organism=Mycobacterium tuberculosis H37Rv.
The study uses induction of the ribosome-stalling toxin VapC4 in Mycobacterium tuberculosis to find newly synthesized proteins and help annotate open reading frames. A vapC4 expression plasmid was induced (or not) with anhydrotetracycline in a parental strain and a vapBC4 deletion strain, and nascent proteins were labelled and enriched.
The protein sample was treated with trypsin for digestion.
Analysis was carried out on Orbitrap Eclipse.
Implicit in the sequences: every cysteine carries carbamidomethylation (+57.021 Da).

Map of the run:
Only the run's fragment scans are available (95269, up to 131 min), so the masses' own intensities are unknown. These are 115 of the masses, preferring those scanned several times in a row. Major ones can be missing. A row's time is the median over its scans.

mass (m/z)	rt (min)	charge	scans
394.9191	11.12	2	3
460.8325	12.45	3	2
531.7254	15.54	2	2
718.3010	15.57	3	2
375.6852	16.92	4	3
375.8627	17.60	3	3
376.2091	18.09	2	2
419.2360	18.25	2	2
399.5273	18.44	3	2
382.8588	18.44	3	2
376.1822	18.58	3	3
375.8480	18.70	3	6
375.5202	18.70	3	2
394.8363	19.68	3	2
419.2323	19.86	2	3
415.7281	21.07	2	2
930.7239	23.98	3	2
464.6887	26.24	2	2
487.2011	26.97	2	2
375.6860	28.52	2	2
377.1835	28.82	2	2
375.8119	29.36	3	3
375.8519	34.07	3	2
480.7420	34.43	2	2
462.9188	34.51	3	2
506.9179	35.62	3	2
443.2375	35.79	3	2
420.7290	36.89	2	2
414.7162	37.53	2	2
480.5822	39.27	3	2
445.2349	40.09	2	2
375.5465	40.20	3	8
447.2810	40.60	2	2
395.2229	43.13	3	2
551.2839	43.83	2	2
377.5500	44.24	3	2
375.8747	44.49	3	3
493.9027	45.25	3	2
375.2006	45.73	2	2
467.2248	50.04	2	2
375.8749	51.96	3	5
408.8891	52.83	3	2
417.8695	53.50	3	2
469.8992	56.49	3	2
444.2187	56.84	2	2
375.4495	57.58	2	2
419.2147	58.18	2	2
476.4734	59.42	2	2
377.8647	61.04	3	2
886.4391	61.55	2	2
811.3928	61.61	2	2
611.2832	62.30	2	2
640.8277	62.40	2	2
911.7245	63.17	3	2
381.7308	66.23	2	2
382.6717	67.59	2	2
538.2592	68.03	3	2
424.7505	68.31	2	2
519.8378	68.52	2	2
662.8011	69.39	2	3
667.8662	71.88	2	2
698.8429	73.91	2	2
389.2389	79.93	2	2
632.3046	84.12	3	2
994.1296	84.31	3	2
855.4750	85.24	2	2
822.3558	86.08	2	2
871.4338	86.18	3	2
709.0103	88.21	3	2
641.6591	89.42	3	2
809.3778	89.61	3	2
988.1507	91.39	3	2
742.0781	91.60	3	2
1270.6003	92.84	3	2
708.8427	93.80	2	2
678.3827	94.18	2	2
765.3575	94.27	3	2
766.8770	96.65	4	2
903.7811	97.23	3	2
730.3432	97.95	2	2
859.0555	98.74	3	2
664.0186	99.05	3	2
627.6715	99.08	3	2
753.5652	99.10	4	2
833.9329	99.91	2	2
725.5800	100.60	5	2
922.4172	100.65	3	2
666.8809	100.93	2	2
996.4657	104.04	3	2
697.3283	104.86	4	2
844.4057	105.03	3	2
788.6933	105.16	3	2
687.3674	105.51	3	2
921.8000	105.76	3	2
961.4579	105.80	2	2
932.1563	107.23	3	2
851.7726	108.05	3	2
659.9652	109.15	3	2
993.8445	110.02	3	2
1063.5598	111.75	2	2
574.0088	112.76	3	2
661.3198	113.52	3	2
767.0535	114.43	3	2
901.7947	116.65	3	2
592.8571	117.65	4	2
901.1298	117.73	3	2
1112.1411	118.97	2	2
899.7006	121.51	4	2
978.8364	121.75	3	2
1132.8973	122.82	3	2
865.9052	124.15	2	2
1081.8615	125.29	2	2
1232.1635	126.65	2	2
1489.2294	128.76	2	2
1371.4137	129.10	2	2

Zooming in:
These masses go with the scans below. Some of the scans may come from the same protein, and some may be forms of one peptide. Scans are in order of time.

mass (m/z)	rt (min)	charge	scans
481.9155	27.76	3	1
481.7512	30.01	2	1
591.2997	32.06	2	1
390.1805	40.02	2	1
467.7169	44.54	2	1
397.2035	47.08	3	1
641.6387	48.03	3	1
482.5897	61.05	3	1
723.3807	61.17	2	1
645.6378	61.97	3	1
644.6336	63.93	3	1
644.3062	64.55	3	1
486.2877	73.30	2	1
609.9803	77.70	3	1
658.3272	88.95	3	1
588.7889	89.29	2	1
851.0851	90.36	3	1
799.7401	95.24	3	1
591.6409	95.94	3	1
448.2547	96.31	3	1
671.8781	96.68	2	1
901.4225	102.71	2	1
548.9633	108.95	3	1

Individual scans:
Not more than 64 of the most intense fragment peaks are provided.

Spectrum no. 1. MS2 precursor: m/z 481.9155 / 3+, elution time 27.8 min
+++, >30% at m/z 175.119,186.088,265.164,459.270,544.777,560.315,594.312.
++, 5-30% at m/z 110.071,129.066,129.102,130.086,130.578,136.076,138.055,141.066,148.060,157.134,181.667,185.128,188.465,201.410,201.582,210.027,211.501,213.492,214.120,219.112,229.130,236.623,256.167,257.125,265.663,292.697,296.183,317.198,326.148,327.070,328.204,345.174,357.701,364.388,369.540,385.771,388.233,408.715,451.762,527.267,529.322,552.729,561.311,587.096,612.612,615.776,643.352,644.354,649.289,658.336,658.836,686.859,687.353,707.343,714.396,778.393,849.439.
Best hit: AGGAVSANATDTPRR
Assignment confidence: 99%
Source protein: Probable fatty acid synthase Fas (Fatty acid synthetase) (fas, P95029)
Assignments: 175.12 is y1+; 529.32 is y4+; 265.16 is y4++; 644.35 is y5+; 408.72 is y7++; 544.78 is y10++; 594.31 is y11++; 658.34 is y13++; 686.86 is y14++; 129.07 is b2+; 186.09 is b3+; 257.13 is b4+; 229.13 is a4+; 658.84 is y13++ isotope
Apparently also in the isolation window: LAAM[+15.9949]TAAAAR/2 at m/z 481.76, with 185.13 is b2+; 256.17 is b3+; 388.23 is y4+; 459.27 is y5+; 560.32 is y6+; 778.39 is y8+

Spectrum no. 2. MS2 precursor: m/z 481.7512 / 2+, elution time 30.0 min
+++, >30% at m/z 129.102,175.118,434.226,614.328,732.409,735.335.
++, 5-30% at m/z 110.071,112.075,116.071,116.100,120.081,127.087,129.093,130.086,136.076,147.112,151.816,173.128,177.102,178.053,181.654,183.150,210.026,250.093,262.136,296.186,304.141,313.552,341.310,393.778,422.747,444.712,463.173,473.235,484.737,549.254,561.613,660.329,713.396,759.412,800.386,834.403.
Best hit: KVWDTADK
Assignment confidence: 99%
Source protein: Probable fatty acid synthase Fas (Fatty acid synthetase) (fas, P95029)
Assignments: 147.11 is y1+; 262.14 is y2+; 434.23 is y4+; 549.25 is y5+; 735.34 is y6+; 834.40 is y7+; 129.10 is y1-H2O+; 130.09 is y1-NH3+; 473.24 is parent-NH3++

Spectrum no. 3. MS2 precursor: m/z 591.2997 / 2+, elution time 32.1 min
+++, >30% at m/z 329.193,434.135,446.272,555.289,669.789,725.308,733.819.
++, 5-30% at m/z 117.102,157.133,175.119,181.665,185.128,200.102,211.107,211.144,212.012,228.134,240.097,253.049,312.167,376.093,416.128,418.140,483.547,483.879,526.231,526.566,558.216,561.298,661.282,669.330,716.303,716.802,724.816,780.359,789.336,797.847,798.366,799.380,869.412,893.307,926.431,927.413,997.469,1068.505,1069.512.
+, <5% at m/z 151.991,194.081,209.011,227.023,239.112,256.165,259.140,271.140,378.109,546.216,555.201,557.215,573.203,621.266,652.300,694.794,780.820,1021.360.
Best hit: IAAGAENPEPGR
Assignment confidence: 99%
Source protein: Probable fatty acid synthase Fas (Fatty acid synthetase) (fas, P95029)
Assignments: 175.12 is y1+; 329.19 is y3+; 555.29 is y5+; 669.33 is y6+; 798.37 is y7+; 869.41 is y8+; 926.43 is y9+; 997.47 is y10+; 1068.51 is y11+; 185.13 is b2+; 256.17 is b3+; 312.17 is y3-NH3+; 652.30 is y6-NH3+; 780.36 is y7-H2O+; 157.13 is a2+; 200.10 is internal AAG; 271.14 is internal AAGA; 1069.51 is y11+ isotope

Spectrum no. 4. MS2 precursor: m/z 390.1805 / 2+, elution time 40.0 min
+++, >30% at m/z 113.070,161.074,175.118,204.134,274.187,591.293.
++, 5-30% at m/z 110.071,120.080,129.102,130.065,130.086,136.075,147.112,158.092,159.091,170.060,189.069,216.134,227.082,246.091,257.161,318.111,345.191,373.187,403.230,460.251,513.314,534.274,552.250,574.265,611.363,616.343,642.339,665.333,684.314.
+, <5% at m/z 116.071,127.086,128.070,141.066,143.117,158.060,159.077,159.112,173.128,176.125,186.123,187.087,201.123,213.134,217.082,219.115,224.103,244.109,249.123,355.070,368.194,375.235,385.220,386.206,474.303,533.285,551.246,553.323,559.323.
Best hit: GMGMEVR
Assignment confidence: 99%
Source protein: Probable fatty acid synthase Fas (Fatty acid synthetase) (fas, P95029)
Assignments: 175.12 is y1+; 274.19 is y2+; 403.23 is y3+; 534.27 is y4+; 591.29 is y5+; 189.07 is b2+; 246.09 is b3+; 158.09 is y1-NH3+; 257.16 is y2-NH3+; 385.22 is y3-H2O+; 386.21 is y3-NH3+; 574.27 is y5-NH3+; 161.07 is a2+; 318.11 is internal GME

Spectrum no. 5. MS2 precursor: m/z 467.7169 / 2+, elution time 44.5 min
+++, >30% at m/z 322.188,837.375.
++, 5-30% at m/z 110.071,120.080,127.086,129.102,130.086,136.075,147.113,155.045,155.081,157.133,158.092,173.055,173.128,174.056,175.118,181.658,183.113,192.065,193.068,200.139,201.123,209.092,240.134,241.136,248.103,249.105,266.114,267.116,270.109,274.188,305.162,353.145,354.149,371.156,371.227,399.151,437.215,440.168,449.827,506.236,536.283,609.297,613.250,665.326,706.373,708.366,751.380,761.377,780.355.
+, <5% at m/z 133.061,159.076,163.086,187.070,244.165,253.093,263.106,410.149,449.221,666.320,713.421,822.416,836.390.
Best hit: PGDEVDFR
Assignment confidence: 99%
Source protein: Probable fatty acid synthase Fas (Fatty acid synthetase) (fas, P95029)
Assignments: 175.12 is y1+; 322.19 is y2+; 437.22 is y3+; 536.28 is y4+; 665.33 is y5+; 780.36 is y6+; 837.38 is y7+; 155.08 is b2+; 270.11 is b3+; 399.15 is b4+; 613.25 is b6+; 158.09 is y1-NH3+; 305.16 is y2-NH3+; 127.09 is a2+; 371.16 is a4+; 173.06 is internal GD; 120.08 is Imm-F

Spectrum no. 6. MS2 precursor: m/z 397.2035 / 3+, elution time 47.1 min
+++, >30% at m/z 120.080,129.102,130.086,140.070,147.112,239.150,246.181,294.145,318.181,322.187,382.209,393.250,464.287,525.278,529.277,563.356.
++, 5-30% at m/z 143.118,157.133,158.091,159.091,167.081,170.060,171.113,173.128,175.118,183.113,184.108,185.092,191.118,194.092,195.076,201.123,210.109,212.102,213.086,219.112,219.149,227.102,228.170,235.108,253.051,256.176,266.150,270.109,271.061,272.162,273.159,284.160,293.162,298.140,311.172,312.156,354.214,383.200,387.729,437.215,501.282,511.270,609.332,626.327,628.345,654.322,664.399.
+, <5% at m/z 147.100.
Relative to scan 5, the neutral mass is about 255.17 Da heavier. The peaks in common include scan 5's y1+, y2+ and y3+. Shifted by that mass: scan 5's b3+ to 525.28 (b5+ here), b4+ to 654.32 (b6+ here).
Best hit: VRPGDEVDFR
Assignment confidence: 99%
Source protein: Probable fatty acid synthase Fas (Fatty acid synthetase) (fas, P95029)
Assignments: 175.12 is y1+; 322.19 is y2+; 437.22 is y3+; 219.11 is y3++; 256.18 is b2+; 525.28 is b5+; 654.32 is b6+; 158.09 is y1-NH3+; 210.11 is y3-H2O++; 239.15 is b2-NH3+; 120.08 is b2-NH3++; 626.33 is a6+; 270.11 is internal PGD

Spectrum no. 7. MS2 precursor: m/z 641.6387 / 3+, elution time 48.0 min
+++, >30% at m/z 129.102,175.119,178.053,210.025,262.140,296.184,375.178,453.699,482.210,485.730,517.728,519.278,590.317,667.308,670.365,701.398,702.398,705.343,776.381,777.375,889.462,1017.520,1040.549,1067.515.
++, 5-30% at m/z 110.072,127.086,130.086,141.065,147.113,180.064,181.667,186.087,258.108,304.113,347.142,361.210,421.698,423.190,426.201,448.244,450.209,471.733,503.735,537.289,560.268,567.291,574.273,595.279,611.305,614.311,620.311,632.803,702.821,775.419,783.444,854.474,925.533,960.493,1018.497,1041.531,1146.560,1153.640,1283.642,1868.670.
Best hit: GGAM[+15.9949]GHLHEGALADAASVDK
Assignment confidence: 99%
Source protein: Probable fatty acid synthase Fas (Fatty acid synthetase) (fas, P95029)
Assignments: 147.11 is y1+; 262.14 is y2+; 361.21 is y3+; 448.24 is y4+; 519.28 is y5+; 590.32 is y6+; 705.34 is y7+; 776.38 is y8+; 889.46 is y9+; 960.49 is y10+; 1017.52 is y11+; 1146.56 is y12+; 186.09 is b3+; 453.70 is b9++; 482.21 is b10++; 517.73 is b11++; 574.27 is b12++; 667.31 is b14++; 702.82 is b15++; 129.10 is y1-H2O+; 130.09 is y1-NH3+; 620.31 is parent-CH4SO+++; 258.11 is internal EGA; 110.07 is Imm-H

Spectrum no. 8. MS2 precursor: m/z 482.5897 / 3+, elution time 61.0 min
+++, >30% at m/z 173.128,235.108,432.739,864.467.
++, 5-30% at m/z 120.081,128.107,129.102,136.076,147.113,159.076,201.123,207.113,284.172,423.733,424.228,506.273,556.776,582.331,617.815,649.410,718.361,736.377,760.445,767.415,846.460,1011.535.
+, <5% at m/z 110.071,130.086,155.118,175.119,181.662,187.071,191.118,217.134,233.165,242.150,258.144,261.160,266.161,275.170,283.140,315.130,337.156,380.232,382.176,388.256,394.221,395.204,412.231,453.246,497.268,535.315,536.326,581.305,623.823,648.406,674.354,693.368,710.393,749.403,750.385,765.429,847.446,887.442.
Best hit: TVYAFPGQGIQHK
Assignment confidence: 99%
Source protein: Probable fatty acid synthase Fas (Fatty acid synthetase) (fas, P95029)
Assignments: 147.11 is y1+; 284.17 is y2+; 412.23 is y3+; 582.33 is y5+; 710.39 is y6+; 767.42 is y7+; 864.47 is y8+; 432.74 is y8++; 1011.54 is y9+; 506.27 is y9++; 201.12 is b2+; 129.10 is y1-H2O+; 130.09 is y1-NH3+; 266.16 is y2-H2O+; 394.22 is y3-H2O+; 395.20 is y3-NH3+; 693.37 is y6-NH3+; 750.39 is y7-NH3+; 847.45 is y8-NH3+; 424.23 is y8-NH3++; 718.36 is b7-H2O+; 173.13 is a2+; 207.11 is internal YA-CO; 235.11 is internal YA; 242.15 is internal IQ; 283.14 is internal PGQ; 382.18 is internal YAF; 453.25 is internal PGQGI; 581.31 is internal PGQGIQ; 110.07 is Imm-H; 120.08 is Imm-F; 136.08 is Imm-Y

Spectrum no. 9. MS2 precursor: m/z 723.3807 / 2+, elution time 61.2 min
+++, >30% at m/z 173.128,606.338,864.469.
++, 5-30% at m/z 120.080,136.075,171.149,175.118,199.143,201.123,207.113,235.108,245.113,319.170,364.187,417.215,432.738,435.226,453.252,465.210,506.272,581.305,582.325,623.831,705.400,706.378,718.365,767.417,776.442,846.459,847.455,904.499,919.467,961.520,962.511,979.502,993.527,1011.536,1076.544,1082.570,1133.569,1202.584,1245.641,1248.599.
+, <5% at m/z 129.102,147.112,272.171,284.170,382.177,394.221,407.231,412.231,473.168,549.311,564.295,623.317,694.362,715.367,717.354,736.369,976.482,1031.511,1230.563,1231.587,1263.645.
The same neutral mass as scan 8, in a different charge state and at about the same time. Shared peaks include that scan's y1+, y2+, y3+, y7+, y8+, y8++, y9+ and y9++.
Best hit: TVYAFPGQGIQHK
Assignment confidence: 99%
Source protein: Probable fatty acid synthase Fas (Fatty acid synthetase) (fas, P95029)
Assignments: 147.11 is y1+; 284.17 is y2+; 412.23 is y3+; 767.42 is y7+; 864.47 is y8+; 432.74 is y8++; 1011.54 is y9+; 506.27 is y9++; 1082.57 is y10+; 1245.64 is y11+; 623.32 is y11++; 201.12 is b2+; 364.19 is b3+; 435.23 is b4+; 736.37 is b7+; 129.10 is y1-H2O+; 394.22 is y3-H2O+; 847.46 is y8-NH3+; 417.22 is b4-H2O+; 718.37 is b7-H2O+; 173.13 is a2+; 407.23 is a4+; 207.11 is internal YA-CO; 235.11 is internal YA; 382.18 is internal YAF; 581.31 is internal PGQGIQ; 120.08 is Imm-F; 136.08 is Imm-Y
Apparently also in the isolation window: VVDGDGQAVGGAFVR/2 at m/z 723.87, with 175.12 is y1+; 199.14 is b2+; 549.31 is y5+; 606.34 is y6+; 705.40 is y7+; 776.44 is y8+; 904.50 is y9+; 961.52 is y10+; 1076.54 is y11+; 1133.57 is y12+; 1248.60 is y13+

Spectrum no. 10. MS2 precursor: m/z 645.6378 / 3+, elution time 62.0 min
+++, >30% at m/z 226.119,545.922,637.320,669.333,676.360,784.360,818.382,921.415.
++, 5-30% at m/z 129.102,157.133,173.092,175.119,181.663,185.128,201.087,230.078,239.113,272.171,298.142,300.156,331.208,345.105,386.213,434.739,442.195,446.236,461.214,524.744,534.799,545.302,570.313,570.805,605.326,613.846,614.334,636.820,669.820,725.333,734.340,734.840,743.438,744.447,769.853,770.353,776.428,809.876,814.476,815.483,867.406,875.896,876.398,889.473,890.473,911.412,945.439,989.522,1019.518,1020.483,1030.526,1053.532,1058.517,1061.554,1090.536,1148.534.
Best hit: IADPAEW[+3.9949]QVHDGPENPR
Assignment confidence: 90%
Source protein: Probable fatty acid synthase Fas (Fatty acid synthetase) (fas, P95029)
Assignments: 175.12 is y1+; 272.17 is y2+; 386.21 is y3+; 669.33 is y6+; 784.36 is y7+; 921.42 is y8+; 461.21 is y8++; 1020.48 is y9+; 1148.53 is y10+; 669.82 is y11++; 734.34 is y12++; 769.85 is y13++; 818.38 is y14++; 545.92 is y14+++; 875.90 is y15++; 911.41 is y16++; 185.13 is b2+; 300.16 is b3+; 298.14 is y5-NH3++; 725.33 is y12-H2O++; 809.88 is y14-NH3++; 157.13 is a2+; 734.84 is y12++ isotope; 770.35 is y13++ isotope; 876.40 is y15++ isotope

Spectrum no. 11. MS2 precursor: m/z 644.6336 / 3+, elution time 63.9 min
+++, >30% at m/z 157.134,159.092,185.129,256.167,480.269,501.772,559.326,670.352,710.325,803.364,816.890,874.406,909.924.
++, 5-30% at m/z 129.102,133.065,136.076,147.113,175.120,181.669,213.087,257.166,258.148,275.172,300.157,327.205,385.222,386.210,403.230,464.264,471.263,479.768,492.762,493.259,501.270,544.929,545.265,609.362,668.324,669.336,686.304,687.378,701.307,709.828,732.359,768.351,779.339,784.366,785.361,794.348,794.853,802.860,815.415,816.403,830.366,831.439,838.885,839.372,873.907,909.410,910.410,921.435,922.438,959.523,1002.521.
Against scan 10, this peptide measures about 3.01 Da lighter. Recurring here: scan 10's b2+, b3+, y1+, y3+, y6+, y7+ and y8+. Shifted by that mass, divided by the ion's charge: scan 10's y11++ to 668.32, y13++ to 768.35, y14++ to 816.89, y15++ to 874.41, y16++ to 909.92.
Best hit: IADPAEWQ[+0.9840]VHDGPENPR
Assignment confidence: 90%
Source protein: Probable fatty acid synthase Fas (Fatty acid synthetase) (fas, P95029)
Assignments: 175.12 is y1+; 386.21 is y3+; 669.34 is y6+; 784.37 is y7+; 921.44 is y8+; 668.32 is y11++; 768.35 is y13++; 816.89 is y14++; 874.41 is y15++; 909.92 is y16++; 185.13 is b2+; 300.16 is b3+; 157.13 is a2+; 159.09 is Imm-W

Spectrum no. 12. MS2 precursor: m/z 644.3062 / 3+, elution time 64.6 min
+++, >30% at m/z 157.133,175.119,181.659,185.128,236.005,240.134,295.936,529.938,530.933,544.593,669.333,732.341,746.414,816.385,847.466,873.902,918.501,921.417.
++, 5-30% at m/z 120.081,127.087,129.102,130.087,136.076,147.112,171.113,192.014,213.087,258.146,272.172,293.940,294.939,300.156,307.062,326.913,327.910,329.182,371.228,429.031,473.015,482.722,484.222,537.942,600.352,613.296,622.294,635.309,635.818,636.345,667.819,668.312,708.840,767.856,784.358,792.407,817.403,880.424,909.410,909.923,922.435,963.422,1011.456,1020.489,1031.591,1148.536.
Relative to scan 11, the neutral mass is about 0.98 Da lighter. The peaks in common include scan 11's b2+, b3+, y1+, y6+, y7+ and y8+. Moved by the same mass, divided by the ion's charge: that scan's y11++ to 667.82, y13++ to 767.86, y14++ to 816.39, y15++ to 873.90.
Best hit: IADPAEWQVHDGPENPR
Assignment confidence: 99%
Source protein: Probable fatty acid synthase Fas (Fatty acid synthetase) (fas, P95029)
Assignments: 175.12 is y1+; 272.17 is y2+; 669.33 is y6+; 784.36 is y7+; 921.42 is y8+; 1020.49 is y9+; 1148.54 is y10+; 667.82 is y11++; 732.34 is y12++; 767.86 is y13++; 816.39 is y14++; 544.59 is y14+++; 873.90 is y15++; 909.41 is y16++; 185.13 is b2+; 300.16 is b3+; 708.84 is b13++; 157.13 is a2+; 484.22 is internal PAEW
Apparently also in the isolation window: GSLLATTQAATVR/2 at m/z 644.86, with 258.15 is b3+; 371.23 is b4+; 746.41 is y7+; 847.47 is y8+; 918.50 is y9+; 1031.59 is y10+

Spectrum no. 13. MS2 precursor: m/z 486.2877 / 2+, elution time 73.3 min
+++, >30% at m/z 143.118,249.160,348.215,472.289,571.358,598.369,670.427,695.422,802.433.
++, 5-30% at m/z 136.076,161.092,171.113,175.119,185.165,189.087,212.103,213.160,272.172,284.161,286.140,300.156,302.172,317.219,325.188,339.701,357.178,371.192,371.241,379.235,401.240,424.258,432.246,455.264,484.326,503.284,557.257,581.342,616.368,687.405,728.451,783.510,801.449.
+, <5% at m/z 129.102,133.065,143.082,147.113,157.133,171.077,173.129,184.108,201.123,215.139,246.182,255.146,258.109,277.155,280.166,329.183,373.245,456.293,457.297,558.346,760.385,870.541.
Best hit: YIPNLVPR
Assignment confidence: 99%
Source protein: Probable fatty acid synthase Fas (Fatty acid synthetase) (fas, P95029)
Assignments: 175.12 is y1+; 272.17 is y2+; 371.24 is y3+; 484.33 is y4+; 598.37 is y5+; 695.42 is y6+; 348.22 is y6++; 277.16 is b2+; 255.15 is y2-NH3+; 581.34 is y5-NH3+; 339.70 is y6-NH3++; 249.16 is a2+; 325.19 is internal IPN; 424.26 is internal PNLV; 136.08 is Imm-Y
Apparently also in the isolation window: GLNALADAVK/2 at m/z 486.28, with 147.11 is y1+; 171.11 is b2+; 246.18 is y2+; 317.22 is y3+; 432.25 is y4+; 503.28 is y5+; 616.37 is y6+; 687.41 is y7+; 801.45 is y8+

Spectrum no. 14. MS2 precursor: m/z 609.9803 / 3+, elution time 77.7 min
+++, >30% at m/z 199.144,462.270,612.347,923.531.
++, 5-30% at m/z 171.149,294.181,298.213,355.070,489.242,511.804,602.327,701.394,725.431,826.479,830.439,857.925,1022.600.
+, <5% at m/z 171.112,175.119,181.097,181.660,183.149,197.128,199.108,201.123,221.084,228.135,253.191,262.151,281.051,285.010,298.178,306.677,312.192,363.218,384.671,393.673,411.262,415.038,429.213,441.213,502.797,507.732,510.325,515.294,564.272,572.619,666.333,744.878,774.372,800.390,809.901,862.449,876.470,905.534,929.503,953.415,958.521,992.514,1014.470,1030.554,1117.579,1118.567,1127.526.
Best hit: LPEYAHSTVEVLNAER
Assignment confidence: 90%
Source protein: Probable fatty acid synthase Fas (Fatty acid synthetase) (fas, P95029)
Assignments: 175.12 is y1+; 489.24 is y4+; 602.33 is y5+; 701.39 is y6+; 830.44 is y7+; 929.50 is y8+; 1030.55 is y9+; 1117.58 is y10+; 744.88 is y13++; 857.93 is y15++; 1127.53 is b10+; 564.27 is b10++; 800.39 is y14-H2O++; 441.21 is b8-H2O++; 183.15 is a2+; 312.19 is a3+
Apparently also in the isolation window: VVVPTLPTAAPR/2 at m/z 610.87, with 199.14 is b2+; 298.21 is b3+; 515.29 is y5+; 612.35 is y6+; 725.43 is y7+; 826.48 is y8+; 923.53 is y9+; 1022.60 is y10+

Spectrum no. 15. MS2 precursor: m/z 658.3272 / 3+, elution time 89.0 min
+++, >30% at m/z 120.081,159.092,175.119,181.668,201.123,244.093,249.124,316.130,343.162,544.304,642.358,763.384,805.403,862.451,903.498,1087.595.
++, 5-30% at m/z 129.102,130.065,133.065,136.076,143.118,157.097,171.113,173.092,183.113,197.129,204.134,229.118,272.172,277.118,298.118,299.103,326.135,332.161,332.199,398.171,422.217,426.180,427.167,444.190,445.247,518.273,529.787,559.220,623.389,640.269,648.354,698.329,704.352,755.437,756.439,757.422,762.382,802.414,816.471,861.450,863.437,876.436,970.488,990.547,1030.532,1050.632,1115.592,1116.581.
Best hit: FEGAGHVVATQATWWQGK
Assignment confidence: 90%
Source protein: Probable fatty acid synthase Fas (Fatty acid synthetase) (fas, P95029)
Assignments: 204.13 is y2+; 332.20 is y3+; 518.27 is y4+; 704.35 is y5+; 805.40 is y6+; 876.44 is y7+; 277.12 is b2+; 698.33 is b7+; 129.10 is y1-H2O+; 316.13 is b3-H2O+; 444.19 is b5-H2O+; 249.12 is a2+; 120.08 is Imm-F; 159.09 is Imm-W

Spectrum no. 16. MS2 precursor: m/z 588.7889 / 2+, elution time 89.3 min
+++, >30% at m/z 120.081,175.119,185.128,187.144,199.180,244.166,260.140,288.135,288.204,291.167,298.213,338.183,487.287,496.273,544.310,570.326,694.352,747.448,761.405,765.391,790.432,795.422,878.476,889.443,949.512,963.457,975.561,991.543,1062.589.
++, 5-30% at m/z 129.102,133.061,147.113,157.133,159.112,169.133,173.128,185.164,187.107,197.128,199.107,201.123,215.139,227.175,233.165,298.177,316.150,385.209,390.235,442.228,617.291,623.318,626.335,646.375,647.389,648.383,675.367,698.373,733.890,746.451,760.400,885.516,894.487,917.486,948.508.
Best hit: TWELGEGWAK
Assignment confidence: 55%
Source protein: Probable fatty acid synthase Fas (Fatty acid synthetase) (fas, P95029), if the peptide is right
Assignments: 147.11 is y1+; 760.40 is y7+; 889.44 is y8+; 288.14 is b2+; 129.10 is y1-H2O+; 201.12 is y2-NH3+; 260.14 is a2+

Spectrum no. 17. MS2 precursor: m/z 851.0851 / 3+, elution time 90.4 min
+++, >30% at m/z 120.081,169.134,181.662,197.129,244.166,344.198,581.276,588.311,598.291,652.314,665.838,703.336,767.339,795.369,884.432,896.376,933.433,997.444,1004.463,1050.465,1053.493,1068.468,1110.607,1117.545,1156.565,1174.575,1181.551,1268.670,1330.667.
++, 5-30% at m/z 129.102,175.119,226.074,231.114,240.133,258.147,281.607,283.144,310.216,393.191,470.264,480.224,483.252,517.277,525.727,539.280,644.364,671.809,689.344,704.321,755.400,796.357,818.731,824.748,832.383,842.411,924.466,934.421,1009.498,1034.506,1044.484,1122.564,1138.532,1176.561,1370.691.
Best hit: FTLPANTVDGGTPVIATEDATSAM[+15.9949]R
Assignment confidence: 90%
Source protein: Probable fatty acid synthase Fas (Fatty acid synthetase) (fas, P95029)
Assignments: 175.12 is y1+; 393.19 is y3+; 480.22 is y4+; 581.28 is y5+; 652.31 is y6+; 767.34 is y7+; 896.38 is y8+; 997.44 is y9+; 1068.47 is y10+; 1181.55 is y11+; 689.34 is y13++; 1174.58 is b12+; 1370.69 is b14+; 517.28 is y5-CH4SO+; 588.31 is y6-CH4SO+; 703.34 is y7-CH4SO+; 832.38 is y8-CH4SO+; 933.43 is y9-CH4SO+; 1004.46 is y10-CH4SO+; 1050.47 is y10-H2O+; 525.73 is y10-H2O++; 1117.55 is y11-CH4SO+; 231.11 is b2-H2O+; 344.20 is b3-H2O+; 1156.57 is b12-H2O+; 310.22 is internal PVI; 120.08 is Imm-F

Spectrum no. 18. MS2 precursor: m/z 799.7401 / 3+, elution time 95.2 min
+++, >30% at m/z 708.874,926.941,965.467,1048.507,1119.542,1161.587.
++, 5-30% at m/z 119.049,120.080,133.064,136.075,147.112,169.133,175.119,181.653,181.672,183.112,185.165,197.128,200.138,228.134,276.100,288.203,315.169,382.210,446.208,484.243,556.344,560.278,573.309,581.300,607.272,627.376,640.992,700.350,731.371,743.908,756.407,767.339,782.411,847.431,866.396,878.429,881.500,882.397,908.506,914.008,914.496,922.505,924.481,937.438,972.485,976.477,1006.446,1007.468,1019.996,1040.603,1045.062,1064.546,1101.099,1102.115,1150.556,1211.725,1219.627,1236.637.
Best hit: LQTHGDDVALSVPVSGTW[+31.9898]VDIR
Assignment confidence: 35%
Source protein: Probable fatty acid synthase Fas (Fatty acid synthetase) (fas, P95029), if the peptide is right
Assignments: 175.12 is y1+; 288.20 is y2+; 878.43 is y7+; 965.47 is y8+; 1064.55 is y9+; 1161.59 is y10+; 581.30 is y10++; 767.34 is b7+; 866.40 is b8+; 937.44 is b9+; 1236.64 is b12+; 1119.54 is b11-H2O+; 560.28 is b11-H2O++

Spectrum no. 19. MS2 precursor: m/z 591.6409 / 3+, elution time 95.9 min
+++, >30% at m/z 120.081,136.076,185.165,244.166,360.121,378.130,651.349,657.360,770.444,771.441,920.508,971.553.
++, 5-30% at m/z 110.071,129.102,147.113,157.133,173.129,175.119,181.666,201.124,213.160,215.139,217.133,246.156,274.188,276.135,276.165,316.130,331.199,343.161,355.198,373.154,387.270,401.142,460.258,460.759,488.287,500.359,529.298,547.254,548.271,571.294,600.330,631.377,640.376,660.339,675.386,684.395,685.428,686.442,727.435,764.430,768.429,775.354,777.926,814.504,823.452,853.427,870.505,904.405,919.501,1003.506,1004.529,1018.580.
Best hit: FEQAAIDEVLGAGVEPK
Assignment confidence: 99%
Source protein: Probable fatty acid synthase Fas (Fatty acid synthetase) (fas, P95029)
Assignments: 147.11 is y1+; 244.17 is y2+; 529.30 is y5+; 600.33 is y6+; 657.36 is y7+; 770.44 is y8+; 547.25 is b5+; 660.34 is b6+; 775.35 is b7+; 904.41 is b8+; 129.10 is y1-H2O+; 355.20 is y3-H2O+; 120.08 is Imm-F

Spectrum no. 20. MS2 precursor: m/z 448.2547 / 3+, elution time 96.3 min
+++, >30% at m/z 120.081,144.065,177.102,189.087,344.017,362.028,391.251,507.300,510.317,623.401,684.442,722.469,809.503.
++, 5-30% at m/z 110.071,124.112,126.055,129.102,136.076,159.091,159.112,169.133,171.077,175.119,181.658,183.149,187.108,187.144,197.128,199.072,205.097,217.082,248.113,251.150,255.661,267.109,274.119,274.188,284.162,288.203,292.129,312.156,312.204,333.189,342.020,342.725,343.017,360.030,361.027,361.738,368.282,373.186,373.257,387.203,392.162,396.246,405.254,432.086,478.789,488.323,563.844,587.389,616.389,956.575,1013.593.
Best hit: DTLGFSVLHVVR
Assignment confidence: 99%
Source protein: Probable fatty acid synthase Fas (Fatty acid synthetase) (fas, P95029)
Assignments: 175.12 is y1+; 274.19 is y2+; 373.26 is y3+; 510.32 is y4+; 255.66 is y4++; 623.40 is y5+; 312.20 is y5++; 722.47 is y6+; 361.74 is y6++; 809.50 is y7+; 405.25 is y7++; 956.58 is y8+; 478.79 is y8++; 1013.59 is y9+; 507.30 is y9++; 563.84 is y10++; 217.08 is b2+; 396.25 is y7-H2O++; 199.07 is b2-H2O+; 312.16 is b3-H2O+; 189.09 is a2+; 159.11 is internal SV-CO; 177.10 is internal GF-CO; 187.11 is internal SV; 205.10 is internal GF; 251.15 is internal LH; 274.12 is internal GFS-H2O; 292.13 is internal GFS; 110.07 is Imm-H; 120.08 is Imm-F

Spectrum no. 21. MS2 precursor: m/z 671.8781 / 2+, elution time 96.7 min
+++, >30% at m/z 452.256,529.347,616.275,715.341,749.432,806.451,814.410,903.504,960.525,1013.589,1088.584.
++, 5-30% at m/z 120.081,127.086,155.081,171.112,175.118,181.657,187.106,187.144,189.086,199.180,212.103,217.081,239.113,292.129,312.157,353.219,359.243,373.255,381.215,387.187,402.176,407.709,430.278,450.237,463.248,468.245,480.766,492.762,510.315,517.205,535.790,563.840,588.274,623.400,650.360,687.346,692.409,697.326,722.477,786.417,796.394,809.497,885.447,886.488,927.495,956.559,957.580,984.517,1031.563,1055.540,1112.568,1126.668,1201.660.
Same neutral mass as scan 20, at another charge and at about the same time. Shared peaks include that scan's y1+, y3+, y4+, y5+, y7+, y8+, y9+ and y10++.
Best hit: DTLGFSVLHVVR
Assignment confidence: 99%
Source protein: Probable fatty acid synthase Fas (Fatty acid synthetase) (fas, P95029)
Assignments: 175.12 is y1+; 373.26 is y3+; 510.32 is y4+; 623.40 is y5+; 809.50 is y7+; 956.56 is y8+; 1013.59 is y9+; 1126.67 is y10+; 563.84 is y10++; 217.08 is b2+; 387.19 is b4+; 353.22 is y6-NH3++; 312.16 is b3-H2O+; 189.09 is a2+; 120.08 is Imm-F

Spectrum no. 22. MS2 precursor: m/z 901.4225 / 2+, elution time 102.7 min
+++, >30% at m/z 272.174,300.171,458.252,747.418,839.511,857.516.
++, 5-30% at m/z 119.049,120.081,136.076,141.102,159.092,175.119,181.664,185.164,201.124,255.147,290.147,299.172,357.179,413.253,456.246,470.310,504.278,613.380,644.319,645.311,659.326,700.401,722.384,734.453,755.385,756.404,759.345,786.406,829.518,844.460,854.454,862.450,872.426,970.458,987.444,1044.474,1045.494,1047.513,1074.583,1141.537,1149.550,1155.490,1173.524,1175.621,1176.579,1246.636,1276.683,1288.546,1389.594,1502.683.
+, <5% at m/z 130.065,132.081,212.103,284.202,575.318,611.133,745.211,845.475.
Best hit: LWLTDEGDIDADWPR
Assignment confidence: 99%
Source protein: Probable fatty acid synthase Fas (Fatty acid synthetase) (fas, P95029)
Assignments: 175.12 is y1+; 272.17 is y2+; 458.25 is y3+; 644.32 is y5+; 759.35 is y6+; 872.43 is y7+; 987.44 is y8+; 1044.47 is y9+; 1173.52 is y10+; 1288.55 is y11+; 1389.59 is y12+; 1502.68 is y13+; 300.17 is b2+; 413.25 is b3+; 255.15 is y2-NH3+; 1155.49 is y10-H2O+; 159.09 is Imm-W

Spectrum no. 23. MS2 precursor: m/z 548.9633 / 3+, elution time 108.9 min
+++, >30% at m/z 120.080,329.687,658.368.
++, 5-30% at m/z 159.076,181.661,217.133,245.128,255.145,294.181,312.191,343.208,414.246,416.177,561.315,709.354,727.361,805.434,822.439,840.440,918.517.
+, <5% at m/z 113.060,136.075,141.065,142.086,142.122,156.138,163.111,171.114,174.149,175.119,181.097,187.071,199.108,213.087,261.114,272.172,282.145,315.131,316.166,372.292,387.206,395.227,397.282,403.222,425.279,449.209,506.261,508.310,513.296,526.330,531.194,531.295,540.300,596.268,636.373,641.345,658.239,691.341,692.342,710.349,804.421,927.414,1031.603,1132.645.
Best hit: DAQTPTLLFPFAAPR
Assignment confidence: 99%
Source protein: Probable fatty acid synthase Fas (Fatty acid synthetase) (fas, P95029)
Assignments: 175.12 is y1+; 272.17 is y2+; 343.21 is y3+; 414.25 is y4+; 561.32 is y5+; 658.37 is y6+; 329.69 is y6++; 805.43 is y7+; 403.22 is y7++; 918.52 is y8+; 1031.60 is y9+; 1132.65 is y10+; 187.07 is b2+; 315.13 is b3+; 416.18 is b4+; 727.36 is b7+; 840.44 is b8+; 255.15 is y2-NH3+; 641.35 is y6-NH3+; 596.27 is b6-H2O+; 709.35 is b7-H2O+; 822.44 is b8-H2O+; 159.08 is a2+; 171.11 is internal TP-CO; 181.10 is internal TP-H2O; 199.11 is internal TP; 217.13 is internal FP-CO; 245.13 is internal FP; 294.18 is internal PTL-H2O; 312.19 is internal PTL; 316.17 is internal PFA; 425.28 is internal PTLL; 120.08 is Imm-F

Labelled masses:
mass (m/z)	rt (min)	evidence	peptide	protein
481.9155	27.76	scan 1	AGGAVSANATDTPRR	fas
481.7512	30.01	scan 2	KVWDTADK	fas
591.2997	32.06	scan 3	IAAGAENPEPGR	fas
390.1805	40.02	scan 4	GMGMEVR	fas
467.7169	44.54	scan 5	PGDEVDFR	fas
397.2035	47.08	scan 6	VRPGDEVDFR	fas
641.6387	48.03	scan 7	GGAM[+15.9949]GHLHEGALADAASVDK	fas
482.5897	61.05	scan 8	TVYAFPGQGIQHK	fas
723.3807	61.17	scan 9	TVYAFPGQGIQHK	fas
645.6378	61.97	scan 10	IADPAEW[+3.9949]QVHDGPENPR	fas
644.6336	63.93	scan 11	IADPAEWQ[+0.9840]VHDGPENPR	fas
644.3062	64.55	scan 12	IADPAEWQVHDGPENPR	fas
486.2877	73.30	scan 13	YIPNLVPR	fas
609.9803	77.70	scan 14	LPEYAHSTVEVLNAER	fas
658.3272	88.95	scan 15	FEGAGHVVATQATWWQGK	fas
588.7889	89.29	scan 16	TWELGEGWAK (uncertain)	fas, if the peptide is right
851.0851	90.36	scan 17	FTLPANTVDGGTPVIATEDATSAM[+15.9949]R	fas
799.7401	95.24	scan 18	LQTHGDDVALSVPVSGTW[+31.9898]VDIR (only a guess)	fas, if the peptide is right
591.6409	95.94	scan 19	FEQAAIDEVLGAGVEPK	fas
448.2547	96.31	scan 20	DTLGFSVLHVVR	fas
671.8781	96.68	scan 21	DTLGFSVLHVVR	fas
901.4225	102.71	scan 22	LWLTDEGDIDADWPR	fas
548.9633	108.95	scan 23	DAQTPTLLFPFAAPR	fas

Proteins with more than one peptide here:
- Scans 1, 2, 3, 4, 5, 6, 7, 8, 9, 10, 11, 12, 13, 14, 15, 17, 19, 20, 21, 22 and 23: 17 peptides of Probable fatty acid synthase Fas (Fatty acid synthetase) (fas, P95029). These scans cover residues 901-917, 956-972, 1004-1028, 1193-1207, 1287-1296, 1332-1351, 1359-1366, 1370-1381, 1598-1605, 1705-1720, 1912-1931, 2050-2064, 2069-2086, 2102-2113 and 2210-2224 of its 3069 residues. Scans 16 and 18 may belong here too.